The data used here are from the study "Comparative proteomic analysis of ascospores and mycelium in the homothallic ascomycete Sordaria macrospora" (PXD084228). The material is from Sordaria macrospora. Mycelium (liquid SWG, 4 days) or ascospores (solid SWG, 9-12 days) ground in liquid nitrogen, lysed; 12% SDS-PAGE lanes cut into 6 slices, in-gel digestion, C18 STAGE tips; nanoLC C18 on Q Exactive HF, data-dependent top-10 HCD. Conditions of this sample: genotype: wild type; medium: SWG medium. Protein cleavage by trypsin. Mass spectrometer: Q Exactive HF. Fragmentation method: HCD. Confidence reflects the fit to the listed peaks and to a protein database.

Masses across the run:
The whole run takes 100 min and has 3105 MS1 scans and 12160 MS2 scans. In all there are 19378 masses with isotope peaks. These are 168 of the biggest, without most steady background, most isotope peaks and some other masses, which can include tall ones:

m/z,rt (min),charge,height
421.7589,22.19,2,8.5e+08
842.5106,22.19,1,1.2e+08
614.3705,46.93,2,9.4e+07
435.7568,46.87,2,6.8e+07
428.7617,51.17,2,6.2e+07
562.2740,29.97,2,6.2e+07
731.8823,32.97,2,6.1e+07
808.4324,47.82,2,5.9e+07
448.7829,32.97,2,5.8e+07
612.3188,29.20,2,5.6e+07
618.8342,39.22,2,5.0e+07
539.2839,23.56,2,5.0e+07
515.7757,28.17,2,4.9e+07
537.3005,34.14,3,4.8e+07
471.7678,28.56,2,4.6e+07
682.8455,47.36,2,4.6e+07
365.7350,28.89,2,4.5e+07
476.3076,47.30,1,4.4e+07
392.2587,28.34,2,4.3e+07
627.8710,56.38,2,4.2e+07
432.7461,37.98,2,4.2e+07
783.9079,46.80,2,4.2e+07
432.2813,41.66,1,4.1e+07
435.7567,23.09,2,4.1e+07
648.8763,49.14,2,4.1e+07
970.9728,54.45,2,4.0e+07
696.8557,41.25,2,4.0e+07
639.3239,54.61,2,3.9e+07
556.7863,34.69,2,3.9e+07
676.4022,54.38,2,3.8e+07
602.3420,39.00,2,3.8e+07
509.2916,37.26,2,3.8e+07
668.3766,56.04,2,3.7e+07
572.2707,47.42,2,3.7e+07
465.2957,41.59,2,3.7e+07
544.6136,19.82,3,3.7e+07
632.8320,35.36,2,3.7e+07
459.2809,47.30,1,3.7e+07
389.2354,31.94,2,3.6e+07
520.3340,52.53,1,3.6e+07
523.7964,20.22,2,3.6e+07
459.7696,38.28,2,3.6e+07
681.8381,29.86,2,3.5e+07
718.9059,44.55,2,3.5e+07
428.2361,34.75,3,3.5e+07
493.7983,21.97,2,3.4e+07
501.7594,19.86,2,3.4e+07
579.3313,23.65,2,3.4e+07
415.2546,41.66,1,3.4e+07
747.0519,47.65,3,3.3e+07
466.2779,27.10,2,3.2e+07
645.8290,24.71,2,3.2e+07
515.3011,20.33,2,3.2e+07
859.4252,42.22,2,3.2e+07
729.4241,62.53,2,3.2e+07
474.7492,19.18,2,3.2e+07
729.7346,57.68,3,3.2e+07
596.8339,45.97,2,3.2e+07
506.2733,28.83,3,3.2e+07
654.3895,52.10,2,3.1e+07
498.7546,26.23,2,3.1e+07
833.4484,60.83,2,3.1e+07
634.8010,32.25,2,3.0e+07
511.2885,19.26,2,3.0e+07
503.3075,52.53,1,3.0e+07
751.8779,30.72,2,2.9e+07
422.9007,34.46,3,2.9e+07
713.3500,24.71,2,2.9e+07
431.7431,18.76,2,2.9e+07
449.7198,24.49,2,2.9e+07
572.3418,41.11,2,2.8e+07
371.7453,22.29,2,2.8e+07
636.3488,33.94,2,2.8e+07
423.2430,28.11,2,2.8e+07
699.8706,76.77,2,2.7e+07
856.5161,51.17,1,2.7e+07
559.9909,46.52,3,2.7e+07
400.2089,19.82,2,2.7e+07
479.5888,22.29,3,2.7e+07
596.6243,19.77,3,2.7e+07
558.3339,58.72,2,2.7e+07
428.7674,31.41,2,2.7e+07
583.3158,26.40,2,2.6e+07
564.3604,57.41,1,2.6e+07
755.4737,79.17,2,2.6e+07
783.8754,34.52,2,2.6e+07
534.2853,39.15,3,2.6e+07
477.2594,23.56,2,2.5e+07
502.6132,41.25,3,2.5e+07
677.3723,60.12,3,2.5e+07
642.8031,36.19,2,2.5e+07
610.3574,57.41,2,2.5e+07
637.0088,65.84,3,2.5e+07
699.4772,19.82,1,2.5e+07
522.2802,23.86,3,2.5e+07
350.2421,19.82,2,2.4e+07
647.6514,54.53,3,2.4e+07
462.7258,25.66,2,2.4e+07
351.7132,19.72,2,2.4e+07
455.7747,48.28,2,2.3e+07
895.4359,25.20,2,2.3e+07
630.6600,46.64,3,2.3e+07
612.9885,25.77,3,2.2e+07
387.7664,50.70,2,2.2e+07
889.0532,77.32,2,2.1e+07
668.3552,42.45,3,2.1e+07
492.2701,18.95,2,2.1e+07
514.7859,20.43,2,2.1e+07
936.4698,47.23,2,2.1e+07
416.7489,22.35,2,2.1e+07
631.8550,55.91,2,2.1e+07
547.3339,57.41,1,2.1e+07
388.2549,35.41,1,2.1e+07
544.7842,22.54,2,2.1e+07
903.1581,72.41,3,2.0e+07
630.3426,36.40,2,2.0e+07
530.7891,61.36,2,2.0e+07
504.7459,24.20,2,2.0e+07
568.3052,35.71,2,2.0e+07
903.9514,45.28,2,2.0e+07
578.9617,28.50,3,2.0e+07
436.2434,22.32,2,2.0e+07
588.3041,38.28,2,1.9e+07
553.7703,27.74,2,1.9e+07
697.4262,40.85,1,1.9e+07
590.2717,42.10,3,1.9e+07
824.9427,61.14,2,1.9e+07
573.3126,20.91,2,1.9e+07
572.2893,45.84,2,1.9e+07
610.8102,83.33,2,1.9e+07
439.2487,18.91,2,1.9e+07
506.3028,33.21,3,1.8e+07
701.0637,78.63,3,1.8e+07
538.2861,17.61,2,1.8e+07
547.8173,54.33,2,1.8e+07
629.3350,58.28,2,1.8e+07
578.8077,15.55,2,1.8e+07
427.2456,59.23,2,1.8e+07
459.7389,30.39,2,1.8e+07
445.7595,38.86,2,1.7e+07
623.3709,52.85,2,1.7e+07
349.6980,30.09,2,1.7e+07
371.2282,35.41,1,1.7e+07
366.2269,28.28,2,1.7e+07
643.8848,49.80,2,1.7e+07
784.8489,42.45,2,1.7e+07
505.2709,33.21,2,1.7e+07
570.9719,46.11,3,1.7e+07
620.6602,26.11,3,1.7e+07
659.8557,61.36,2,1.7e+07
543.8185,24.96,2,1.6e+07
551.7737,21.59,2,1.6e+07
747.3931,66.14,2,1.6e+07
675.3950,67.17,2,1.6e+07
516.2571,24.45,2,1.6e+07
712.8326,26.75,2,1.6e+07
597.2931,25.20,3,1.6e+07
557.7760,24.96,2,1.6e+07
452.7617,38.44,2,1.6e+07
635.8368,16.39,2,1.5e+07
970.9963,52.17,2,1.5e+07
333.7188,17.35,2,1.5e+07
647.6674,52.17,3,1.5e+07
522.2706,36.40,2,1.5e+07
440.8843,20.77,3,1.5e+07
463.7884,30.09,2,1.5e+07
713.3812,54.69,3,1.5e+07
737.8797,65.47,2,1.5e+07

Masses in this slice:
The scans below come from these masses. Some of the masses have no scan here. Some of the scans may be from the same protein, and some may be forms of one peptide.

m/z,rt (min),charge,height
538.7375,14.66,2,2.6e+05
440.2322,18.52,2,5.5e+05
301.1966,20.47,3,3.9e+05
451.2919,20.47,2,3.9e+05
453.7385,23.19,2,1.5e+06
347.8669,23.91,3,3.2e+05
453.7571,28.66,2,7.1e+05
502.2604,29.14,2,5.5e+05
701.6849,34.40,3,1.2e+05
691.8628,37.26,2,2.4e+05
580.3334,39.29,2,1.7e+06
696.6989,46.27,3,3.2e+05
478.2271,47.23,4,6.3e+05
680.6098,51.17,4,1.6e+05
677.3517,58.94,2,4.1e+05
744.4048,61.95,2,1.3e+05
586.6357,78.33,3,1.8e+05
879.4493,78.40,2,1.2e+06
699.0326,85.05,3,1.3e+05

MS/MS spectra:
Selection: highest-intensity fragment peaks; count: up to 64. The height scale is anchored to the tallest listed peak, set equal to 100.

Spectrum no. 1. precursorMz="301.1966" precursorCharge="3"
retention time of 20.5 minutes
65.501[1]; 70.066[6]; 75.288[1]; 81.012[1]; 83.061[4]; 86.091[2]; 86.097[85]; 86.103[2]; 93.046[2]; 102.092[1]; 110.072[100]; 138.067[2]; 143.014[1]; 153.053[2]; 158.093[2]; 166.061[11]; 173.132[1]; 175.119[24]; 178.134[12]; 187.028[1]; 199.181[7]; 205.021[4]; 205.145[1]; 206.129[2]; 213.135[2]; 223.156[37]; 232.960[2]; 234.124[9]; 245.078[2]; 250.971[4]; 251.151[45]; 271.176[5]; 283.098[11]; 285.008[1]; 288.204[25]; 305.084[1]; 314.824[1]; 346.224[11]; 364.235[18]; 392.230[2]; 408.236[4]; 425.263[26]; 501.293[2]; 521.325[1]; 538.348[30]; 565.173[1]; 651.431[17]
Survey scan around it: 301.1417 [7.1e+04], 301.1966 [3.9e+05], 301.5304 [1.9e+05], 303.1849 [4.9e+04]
Marked peaks: 175.12 y1+ +R | 288.20 y2+ +I | 425.26 y3+ +H | 213.14 y3++ | 538.35 y4+ +L | 651.43 y5+ +L | 251.15 b2+ +LH | 364.24 b3+ +L | 158.09 y1-NH3+ | 271.18 y2-NH3+ | 408.24 y3-NH3+ | 521.33 y4-NH3+ | 346.22 b3-H2O+ | 223.16 a2+ | 501.29 internal HLLH | 86.10 imm L/I | 110.07 imm H
Proposed sequence: LHLLHIR (almost certain)

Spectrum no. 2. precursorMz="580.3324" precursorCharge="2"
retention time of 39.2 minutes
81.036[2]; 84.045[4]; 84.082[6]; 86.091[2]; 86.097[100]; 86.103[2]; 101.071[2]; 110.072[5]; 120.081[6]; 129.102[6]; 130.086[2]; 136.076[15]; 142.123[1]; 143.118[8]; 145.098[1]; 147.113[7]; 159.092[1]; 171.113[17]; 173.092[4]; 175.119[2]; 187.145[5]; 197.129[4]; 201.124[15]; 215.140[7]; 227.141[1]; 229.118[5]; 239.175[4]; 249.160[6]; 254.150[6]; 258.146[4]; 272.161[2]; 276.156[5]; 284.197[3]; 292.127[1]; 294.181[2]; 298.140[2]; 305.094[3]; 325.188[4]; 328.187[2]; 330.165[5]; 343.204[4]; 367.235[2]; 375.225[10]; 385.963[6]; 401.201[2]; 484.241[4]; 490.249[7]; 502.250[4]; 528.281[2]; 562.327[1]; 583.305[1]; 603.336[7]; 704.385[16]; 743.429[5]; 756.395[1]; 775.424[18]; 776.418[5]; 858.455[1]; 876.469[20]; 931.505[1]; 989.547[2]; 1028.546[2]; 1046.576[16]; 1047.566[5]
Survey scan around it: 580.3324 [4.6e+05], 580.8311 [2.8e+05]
Marked peaks: 147.11 y1+ +K | 276.16 y2+ +E | 375.23 y3+ +V | 490.25 y4+ +D | 603.34 y5+ +L | 704.39 y6+ +T | 775.42 y7+ +A | 876.47 y8+ +T | 989.55 y9+ +L | 1046.58 y10+ +G | 171.11 b2+ +IG | 284.20 b3+ +L | 129.10 y1-H2O+ | 130.09 y1-NH3+ | 258.15 y2-H2O+ | 858.46 y8-H2O+ | 367.24 b4-H2O+ | 143.12 a2+ | 145.10 internal TA-CO | 173.09 internal TA | 187.15 internal LT-CO | 197.13 internal LT-H2O | 201.12 internal LD-CO | 215.14 internal LT | 229.12 internal LD | 254.15 internal GLT-H2O | 272.16 internal GLT | 328.19 internal LDV | 330.17 internal TLD | 401.20 internal ATLD | 84.05 imm E-H2O | 84.08 imm K-NH3 | 86.10 imm L/I
Proposed sequence: IGLTATLDVEK (almost certain)

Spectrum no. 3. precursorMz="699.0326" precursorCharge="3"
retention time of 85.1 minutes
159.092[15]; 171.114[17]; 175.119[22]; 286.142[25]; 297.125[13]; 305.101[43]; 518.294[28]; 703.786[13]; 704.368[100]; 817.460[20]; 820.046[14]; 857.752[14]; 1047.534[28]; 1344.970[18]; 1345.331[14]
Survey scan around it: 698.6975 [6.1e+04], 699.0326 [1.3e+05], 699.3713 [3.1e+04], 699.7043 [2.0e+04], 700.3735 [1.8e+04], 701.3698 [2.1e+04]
Marked peaks: 175.12 y1+ +R | 518.29 y4+ +TLE | 704.37 y5+ +W | 817.46 y6+ +L | 171.11 b2+ +GL | 286.14 b3+ +D | 1047.53 b10+ | 159.09 imm W
Proposed sequence: GLDYLESLGVTELWTLER via the M+1 peak (highly likely)

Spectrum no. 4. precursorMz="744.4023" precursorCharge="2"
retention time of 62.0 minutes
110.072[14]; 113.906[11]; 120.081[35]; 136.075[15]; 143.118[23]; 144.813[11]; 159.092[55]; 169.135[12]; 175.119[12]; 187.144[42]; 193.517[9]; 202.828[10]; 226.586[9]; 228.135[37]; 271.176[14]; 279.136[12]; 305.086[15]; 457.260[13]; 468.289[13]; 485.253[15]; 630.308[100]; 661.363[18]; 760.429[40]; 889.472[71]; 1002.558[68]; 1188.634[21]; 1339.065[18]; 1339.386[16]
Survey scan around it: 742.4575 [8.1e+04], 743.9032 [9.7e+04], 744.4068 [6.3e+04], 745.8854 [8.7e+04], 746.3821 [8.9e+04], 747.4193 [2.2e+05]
Marked peaks: 175.12 y1+ +R | 661.36 y6+ | 760.43 y7+ +V | 889.47 y8+ +E | 1002.56 y9+ +L | 1188.63 y10+ +W | 228.14 b3+ +GLG | 485.25 b5+ +AW | 271.18 y2-NH3+ | 143.12 a2+ | 159.09 imm W
Proposed sequence: GLGAWLEVNTSALR via the M+1 peak (almost certain)

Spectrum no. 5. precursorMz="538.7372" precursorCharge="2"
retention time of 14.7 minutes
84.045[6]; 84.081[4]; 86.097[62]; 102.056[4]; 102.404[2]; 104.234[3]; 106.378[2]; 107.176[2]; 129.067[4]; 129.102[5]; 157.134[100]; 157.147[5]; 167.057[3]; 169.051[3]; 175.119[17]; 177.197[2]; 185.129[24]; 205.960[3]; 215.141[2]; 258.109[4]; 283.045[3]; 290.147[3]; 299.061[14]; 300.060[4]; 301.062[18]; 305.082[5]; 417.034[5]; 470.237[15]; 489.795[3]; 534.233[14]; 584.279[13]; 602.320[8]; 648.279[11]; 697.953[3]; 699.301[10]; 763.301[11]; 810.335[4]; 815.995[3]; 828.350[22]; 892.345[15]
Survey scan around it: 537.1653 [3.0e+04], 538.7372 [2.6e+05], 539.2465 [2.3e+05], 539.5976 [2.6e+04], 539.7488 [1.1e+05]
Marked peaks: 175.12 y1+ +R | 290.15 y2+ +D | 534.23 y4+ +PM(+15.99) | 648.28 y5+ +N | 763.30 y6+ +D | 892.35 y7+ +E | 185.13 b2+ +AI | 470.24 y4-CH4SO+ | 584.28 y5-CH4SO+ | 828.35 y7-CH4SO+ | 157.13 a2+ | 84.05 imm E-H2O | 86.10 imm L/I | 102.06 imm E
Proposed sequence: AIEDNPM(+15.99)DR (almost certain)

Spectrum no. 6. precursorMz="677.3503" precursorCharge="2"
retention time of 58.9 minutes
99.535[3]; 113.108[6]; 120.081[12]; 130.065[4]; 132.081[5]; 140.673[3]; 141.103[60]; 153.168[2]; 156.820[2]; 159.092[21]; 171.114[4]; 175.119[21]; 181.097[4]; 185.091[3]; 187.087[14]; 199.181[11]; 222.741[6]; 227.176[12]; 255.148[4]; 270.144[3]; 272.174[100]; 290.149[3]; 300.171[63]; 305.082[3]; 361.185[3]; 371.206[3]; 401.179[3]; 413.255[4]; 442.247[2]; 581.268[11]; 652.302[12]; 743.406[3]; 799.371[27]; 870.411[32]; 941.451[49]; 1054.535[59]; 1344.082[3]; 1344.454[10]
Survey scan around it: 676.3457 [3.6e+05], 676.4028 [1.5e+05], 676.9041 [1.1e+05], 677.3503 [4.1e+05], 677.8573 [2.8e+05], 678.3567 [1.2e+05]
Marked peaks: 175.12 y1+ +R | 581.27 y4+ +YNE | 652.30 y5+ +A | 799.37 y6+ +F | 870.41 y7+ +A | 941.45 y8+ +A | 1054.54 y9+ +L | 300.17 b2+ +IW | 413.26 b3+ +L | 401.18 y3-NH3+ | 272.17 a2+ | 290.15 internal AAF | 361.19 internal AAFA | 371.21 internal WLA | 442.25 internal WLAA | 120.08 imm F | 159.09 imm W
Proposed sequence: IWLAAFAYNER (almost certain)

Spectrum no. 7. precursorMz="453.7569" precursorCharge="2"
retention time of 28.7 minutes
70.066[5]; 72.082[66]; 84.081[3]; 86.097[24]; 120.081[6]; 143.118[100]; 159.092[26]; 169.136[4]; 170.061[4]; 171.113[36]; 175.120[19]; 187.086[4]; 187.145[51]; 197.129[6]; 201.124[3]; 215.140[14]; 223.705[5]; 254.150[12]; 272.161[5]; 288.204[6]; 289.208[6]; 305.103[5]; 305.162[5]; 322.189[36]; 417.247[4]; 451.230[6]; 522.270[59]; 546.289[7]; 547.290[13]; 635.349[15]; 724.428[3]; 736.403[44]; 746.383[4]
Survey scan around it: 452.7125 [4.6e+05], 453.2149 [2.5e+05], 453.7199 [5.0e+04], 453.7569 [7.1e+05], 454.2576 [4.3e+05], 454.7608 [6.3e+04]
Marked peaks: 175.12 y1+ +R | 322.19 y2+ +F | 451.23 y3+ +E | 522.27 y4+ +A | 635.35 y5+ +I | 736.40 y6+ +T | 171.11 b2+ +AV | 272.16 b3+ +T | 305.16 y2-NH3+ | 254.15 b3-H2O+ | 143.12 a2+ | 187.15 internal TI-CO | 197.13 internal TI-H2O | 201.12 internal VT | 215.14 internal TI | 72.08 imm V | 86.10 imm L/I | 120.08 imm F
Proposed sequence: AVTIAEFR (almost certain)

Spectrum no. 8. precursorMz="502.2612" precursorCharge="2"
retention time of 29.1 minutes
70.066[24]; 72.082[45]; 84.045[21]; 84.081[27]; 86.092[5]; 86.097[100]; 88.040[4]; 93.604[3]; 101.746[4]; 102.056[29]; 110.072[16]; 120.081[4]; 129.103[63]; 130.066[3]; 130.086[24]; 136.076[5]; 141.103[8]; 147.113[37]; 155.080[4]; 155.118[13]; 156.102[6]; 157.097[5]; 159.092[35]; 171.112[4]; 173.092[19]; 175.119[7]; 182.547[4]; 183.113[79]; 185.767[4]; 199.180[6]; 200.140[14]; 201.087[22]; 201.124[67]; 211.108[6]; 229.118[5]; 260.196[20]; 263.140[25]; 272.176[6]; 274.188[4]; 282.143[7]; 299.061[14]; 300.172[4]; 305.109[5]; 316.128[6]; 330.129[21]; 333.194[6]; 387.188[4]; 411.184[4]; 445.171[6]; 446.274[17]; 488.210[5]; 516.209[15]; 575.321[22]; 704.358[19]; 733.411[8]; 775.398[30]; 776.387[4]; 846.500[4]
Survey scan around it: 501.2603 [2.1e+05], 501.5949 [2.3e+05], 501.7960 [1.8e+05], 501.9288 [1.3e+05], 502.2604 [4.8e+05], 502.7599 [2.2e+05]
Marked peaks: 147.11 y1+ +K | 260.20 y2+ +I | 446.27 y3+ +W | 575.32 y4+ +E | 704.36 y5+ +E | 775.40 y6+ +A | 229.12 b2+ +EV | 129.10 y1-H2O+ | 130.09 y1-NH3+ | 211.11 b2-H2O+ | 282.14 b3-H2O+ | 411.18 b4-H2O+ | 102.06 a1+ | 201.12 a2+ | 171.11 internal VA | 173.09 internal AE-CO | 201.09 internal AE | 272.18 internal WI-CO | 300.17 internal WI | 316.13 internal EW | 330.13 internal AEE | 445.17 internal EEW | 516.21 internal AEEW | 72.08 imm V | 84.05 imm E-H2O | 84.08 imm K-NH3 | 86.10 imm L/I | 159.09 imm W
Proposed sequence: EVAEEWIK (almost certain)

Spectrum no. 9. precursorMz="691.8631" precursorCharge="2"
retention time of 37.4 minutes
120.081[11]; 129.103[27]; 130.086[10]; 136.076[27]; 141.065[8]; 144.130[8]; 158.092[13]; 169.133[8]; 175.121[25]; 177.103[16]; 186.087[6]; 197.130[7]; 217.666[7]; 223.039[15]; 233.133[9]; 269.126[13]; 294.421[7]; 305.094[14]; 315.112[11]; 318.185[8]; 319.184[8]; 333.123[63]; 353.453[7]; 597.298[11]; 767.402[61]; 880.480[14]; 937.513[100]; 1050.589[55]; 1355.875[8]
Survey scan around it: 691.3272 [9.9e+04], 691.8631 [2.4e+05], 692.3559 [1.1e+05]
Marked peaks: 175.12 y1+ +R | 597.30 y5+ | 767.40 y7+ +GI | 880.48 y8+ +I | 937.51 y9+ +G | 1050.59 y10+ +I | 186.09 b2+ +NA | 333.12 b3+ +M(+15.99) | 269.13 b3-CH4SO+ | 315.11 b3-H2O+ | 158.09 a2+ | 136.08 imm Y
Proposed sequence: NAM(+15.99)IGIGITTGYR (almost certain)

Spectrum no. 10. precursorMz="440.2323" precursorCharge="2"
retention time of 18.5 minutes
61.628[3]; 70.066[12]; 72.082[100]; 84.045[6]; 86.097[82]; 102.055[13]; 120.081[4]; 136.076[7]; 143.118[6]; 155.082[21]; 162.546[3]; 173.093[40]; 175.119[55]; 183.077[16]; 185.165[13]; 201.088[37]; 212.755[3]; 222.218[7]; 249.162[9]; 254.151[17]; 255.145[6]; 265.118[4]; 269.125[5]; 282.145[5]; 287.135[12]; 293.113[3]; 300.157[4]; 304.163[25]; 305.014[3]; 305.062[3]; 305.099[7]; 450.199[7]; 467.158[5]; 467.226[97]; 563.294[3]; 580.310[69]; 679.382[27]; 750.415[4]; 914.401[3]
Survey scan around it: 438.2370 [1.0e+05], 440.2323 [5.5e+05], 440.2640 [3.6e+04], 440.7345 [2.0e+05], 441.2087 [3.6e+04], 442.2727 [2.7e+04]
Marked peaks: 175.12 y1+ +R | 304.16 y2+ +E | 467.23 y3+ +Y | 580.31 y4+ +L | 679.38 y5+ +V | 750.42 y6+ +A | 201.09 b2+ +EA | 300.16 b3+ +V | 287.14 y2-NH3+ | 450.20 y3-NH3+ | 183.08 b2-H2O+ | 282.15 b3-H2O+ | 102.06 a1+ | 173.09 a2+ | 265.12 internal YE-CO | 293.11 internal YE | 72.08 imm V | 84.05 imm E-H2O | 86.10 imm L/I | 136.08 imm Y
Proposed sequence: EAVLYER (almost certain)

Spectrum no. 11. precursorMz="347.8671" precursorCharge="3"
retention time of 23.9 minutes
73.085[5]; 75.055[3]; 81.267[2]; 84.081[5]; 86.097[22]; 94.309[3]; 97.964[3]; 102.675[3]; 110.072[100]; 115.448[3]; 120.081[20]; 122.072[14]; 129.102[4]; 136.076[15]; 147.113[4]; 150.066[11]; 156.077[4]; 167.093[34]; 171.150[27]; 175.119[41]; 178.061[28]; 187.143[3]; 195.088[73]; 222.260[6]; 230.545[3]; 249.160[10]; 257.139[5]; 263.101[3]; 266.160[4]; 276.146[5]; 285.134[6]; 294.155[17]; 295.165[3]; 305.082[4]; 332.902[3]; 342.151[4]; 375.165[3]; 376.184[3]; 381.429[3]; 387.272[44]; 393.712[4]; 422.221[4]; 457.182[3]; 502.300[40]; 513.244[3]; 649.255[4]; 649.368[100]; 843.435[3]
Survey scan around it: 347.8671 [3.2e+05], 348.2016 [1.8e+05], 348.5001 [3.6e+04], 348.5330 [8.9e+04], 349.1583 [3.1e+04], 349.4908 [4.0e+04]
Marked peaks: 175.12 y1+ +R | 387.27 y3+ +LV | 502.30 y4+ +D | 649.37 y5+ +F | 393.71 y6++ +H | 843.44 y7+ +G | 422.22 y7++ | 171.15 a2+ | 167.09 internal GH-CO | 195.09 internal GH | 257.14 internal HF-CO | 263.10 internal FD | 285.13 internal HF | 294.16 internal VGH | 457.18 internal GHFD | 513.24 internal HFDL | 86.10 imm L/I | 110.07 imm H | 120.08 imm F
Proposed sequence: VVGHFDLVR (almost certain)

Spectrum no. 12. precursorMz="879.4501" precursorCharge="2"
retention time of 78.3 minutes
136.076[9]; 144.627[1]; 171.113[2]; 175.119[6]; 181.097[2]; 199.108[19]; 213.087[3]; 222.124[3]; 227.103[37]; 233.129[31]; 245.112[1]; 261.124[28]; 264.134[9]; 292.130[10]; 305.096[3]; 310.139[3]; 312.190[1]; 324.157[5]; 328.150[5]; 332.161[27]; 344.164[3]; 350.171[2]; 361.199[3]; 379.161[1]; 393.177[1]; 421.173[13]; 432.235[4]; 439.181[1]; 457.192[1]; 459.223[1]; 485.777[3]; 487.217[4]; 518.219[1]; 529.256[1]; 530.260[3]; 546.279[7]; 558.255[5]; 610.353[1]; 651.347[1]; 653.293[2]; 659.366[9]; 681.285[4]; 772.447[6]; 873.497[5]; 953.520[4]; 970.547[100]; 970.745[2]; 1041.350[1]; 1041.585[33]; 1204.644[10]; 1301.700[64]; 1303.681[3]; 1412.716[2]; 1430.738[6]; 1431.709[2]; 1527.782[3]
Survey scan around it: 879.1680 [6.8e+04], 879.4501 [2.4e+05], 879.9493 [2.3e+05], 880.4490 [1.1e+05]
Marked peaks: 175.12 y1+ +R | 361.20 y2+ +W | 432.24 y3+ +A | 546.28 y4+ +N | 659.37 y5+ +L | 772.45 y6+ +L | 873.50 y7+ +T | 970.55 y8+ +P | 485.78 y8++ | 1041.59 y9+ +A | 1204.64 y10+ +Y | 1301.70 y11+ +P | 651.35 y11++ | 1430.74 y12+ +E | 1527.78 y13+ +P | 328.15 b3+ +(+42.01)-STP | 457.19 b4+ +E | 529.26 y4-NH3+ | 953.52 y8-NH3+ | 1412.72 y12-H2O+ | 213.09 b2-H2O+ | 310.14 b3-H2O+ | 439.18 b4-H2O+ | 171.11 internal TP-CO | 181.10 internal TP-H2O | 199.11 internal TP | 227.10 internal PE | 233.13 internal PY-CO | 261.12 internal PY | 312.19 internal PTL | 324.16 internal PEP | 332.16 internal PYA | 487.22 internal PEPY | 530.26 internal PYAPT | 558.26 internal PEPYA | 610.35 internal PTLLNA | 136.08 imm Y
Proposed sequence: (+42.01)-STPEPYAPTLLNAWR (almost certain)

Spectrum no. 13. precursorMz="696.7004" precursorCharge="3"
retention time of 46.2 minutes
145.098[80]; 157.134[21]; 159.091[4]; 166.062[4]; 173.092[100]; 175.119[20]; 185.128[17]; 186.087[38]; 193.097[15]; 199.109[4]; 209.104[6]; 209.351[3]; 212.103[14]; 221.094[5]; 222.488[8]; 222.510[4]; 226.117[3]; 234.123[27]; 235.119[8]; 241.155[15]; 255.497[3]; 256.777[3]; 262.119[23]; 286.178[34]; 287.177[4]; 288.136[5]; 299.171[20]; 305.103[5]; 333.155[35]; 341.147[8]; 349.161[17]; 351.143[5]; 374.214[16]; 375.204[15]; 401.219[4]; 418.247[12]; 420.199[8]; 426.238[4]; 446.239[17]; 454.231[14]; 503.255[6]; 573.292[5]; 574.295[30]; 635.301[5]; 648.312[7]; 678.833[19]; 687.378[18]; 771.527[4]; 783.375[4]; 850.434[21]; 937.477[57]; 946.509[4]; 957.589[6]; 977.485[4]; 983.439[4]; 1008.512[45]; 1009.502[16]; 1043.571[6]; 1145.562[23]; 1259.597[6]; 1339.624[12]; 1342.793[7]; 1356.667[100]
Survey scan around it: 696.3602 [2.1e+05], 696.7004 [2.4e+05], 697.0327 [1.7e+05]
Marked peaks: 175.12 y1+ +R | 374.21 y3+ +AQ | 503.26 y4+ +E | 574.30 y5+ +A | 687.38 y6+ +L | 850.43 y7+ +Y | 937.48 y8+ +S | 1008.51 y9+ +A | 1145.56 y10+ +H | 573.29 y10++ | 1259.60 y11+ +N | 1356.67 y12+ +P | 678.83 y12++ | 173.09 b2+ +TA | 286.18 b3+ +L | 1339.62 y12-NH3+ | 454.23 b5-NH3+ | 145.10 a2+ | 157.13 internal AL-CO | 185.13 internal AL | 186.09 internal AN | 209.10 internal HA | 212.10 internal PN | 234.12 internal NF-CO | 262.12 internal NF | 299.17 internal LAN | 333.16 internal ANF | 349.16 internal PNH | 375.20 internal NFI | 420.20 internal PNHA | 446.24 internal LANF
Proposed sequence: TALANFIPNHASYLAEAQR via the M+1 peak (highly likely)

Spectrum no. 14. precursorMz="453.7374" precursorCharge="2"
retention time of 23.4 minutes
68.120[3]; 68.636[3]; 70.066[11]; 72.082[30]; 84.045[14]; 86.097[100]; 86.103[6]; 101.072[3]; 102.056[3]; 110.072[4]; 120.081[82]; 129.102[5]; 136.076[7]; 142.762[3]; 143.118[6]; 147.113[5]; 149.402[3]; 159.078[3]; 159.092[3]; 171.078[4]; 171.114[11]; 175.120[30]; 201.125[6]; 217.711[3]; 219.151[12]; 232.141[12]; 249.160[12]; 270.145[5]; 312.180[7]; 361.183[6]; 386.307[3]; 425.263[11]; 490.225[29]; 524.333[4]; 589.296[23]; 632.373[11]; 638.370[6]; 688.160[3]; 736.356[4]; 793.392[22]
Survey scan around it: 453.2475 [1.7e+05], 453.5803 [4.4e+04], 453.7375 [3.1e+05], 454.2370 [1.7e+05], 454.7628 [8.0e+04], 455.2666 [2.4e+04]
Marked peaks: 175.12 y1+ +R | 232.14 y2+ +G | 361.18 y3+ +E | 490.23 y4+ +E | 589.30 y5+ +V | 736.36 y6+ +F | 793.39 y7+ +G | 171.11 b2+ +LG | 143.12 a2+ | 72.08 imm V | 84.05 imm E-H2O | 86.10 imm L/I | 102.06 imm E | 120.08 imm F
Proposed sequence: LGFVEEGR (almost certain)

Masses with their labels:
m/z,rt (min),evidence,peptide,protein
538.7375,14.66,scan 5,AIEDNPM(+15.99)DR,N-acetyltransferase domain-containing protein (A0A8S8ZFQ5)
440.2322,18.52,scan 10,EAVLYER,N-acetyltransferase domain-containing protein (A0A8S8ZFQ5)
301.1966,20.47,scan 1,LHLLHIR,N-acetyltransferase domain-containing protein (A0A8S8ZFQ5)
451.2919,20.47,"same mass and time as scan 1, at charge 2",LHLLHIR,N-acetyltransferase domain-containing protein (A0A8S8ZFQ5)
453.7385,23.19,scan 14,LGFVEEGR,N-acetyltransferase domain-containing protein (A0A8S8ZFQ5)
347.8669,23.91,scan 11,VVGHFDLVR,Histidinol-phosphatase (A0A8S8ZXN0)
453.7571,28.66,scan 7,AVTIAEFR,Histidinol-phosphatase (A0A8S8ZXN0)
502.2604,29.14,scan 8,EVAEEWIK,Histidinol-phosphatase (A0A8S8ZXN0)
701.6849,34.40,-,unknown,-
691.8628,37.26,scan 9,NAM(+15.99)IGIGITTGYR,N-acetyltransferase domain-containing protein (A0A8S8ZFQ5)
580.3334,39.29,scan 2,IGLTATLDVEK,N-acetyltransferase domain-containing protein (A0A8S8ZFQ5)
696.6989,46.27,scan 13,TALANFIPNHASYLAEAQR via the M+1 peak,Histidinol-phosphatase (A0A8S8ZXN0)
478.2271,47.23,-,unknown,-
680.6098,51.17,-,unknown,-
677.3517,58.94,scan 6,IWLAAFAYNER,N-acetyltransferase domain-containing protein (A0A8S8ZFQ5)
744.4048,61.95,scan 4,GLGAWLEVNTSALR via the M+1 peak,Histidinol-phosphatase (A0A8S8ZXN0)
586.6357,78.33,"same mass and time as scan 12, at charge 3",(+42.01)-STPEPYAPTLLNAWR,N-acetyltransferase domain-containing protein (A0A8S8ZFQ5)
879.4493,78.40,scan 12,(+42.01)-STPEPYAPTLLNAWR,N-acetyltransferase domain-containing protein (A0A8S8ZFQ5)
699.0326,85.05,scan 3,GLDYLESLGVTELWTLER via the M+1 peak,Histidinol-phosphatase (A0A8S8ZXN0)

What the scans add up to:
- Scans 1, 2, 5, 6, 9, 10, 12 and 14: 8 peptides of N-acetyltransferase domain-containing protein (SMACR_02751, A0A8S8ZFQ5). These scans cover residues 2-16, 24-32, 69-75, 101-111, 141-153, 178-188, 196-203 and 206-212 of its 246 residues.
- Scans 3, 4, 7, 8, 11 and 13: 6 peptides of Histidinol-phosphatase (SMACR_00763, A0A8S8ZXN0). These scans cover residues 62-80, 174-182, 212-225, 236-243, 267-284 and 302-309 of its 316 residues.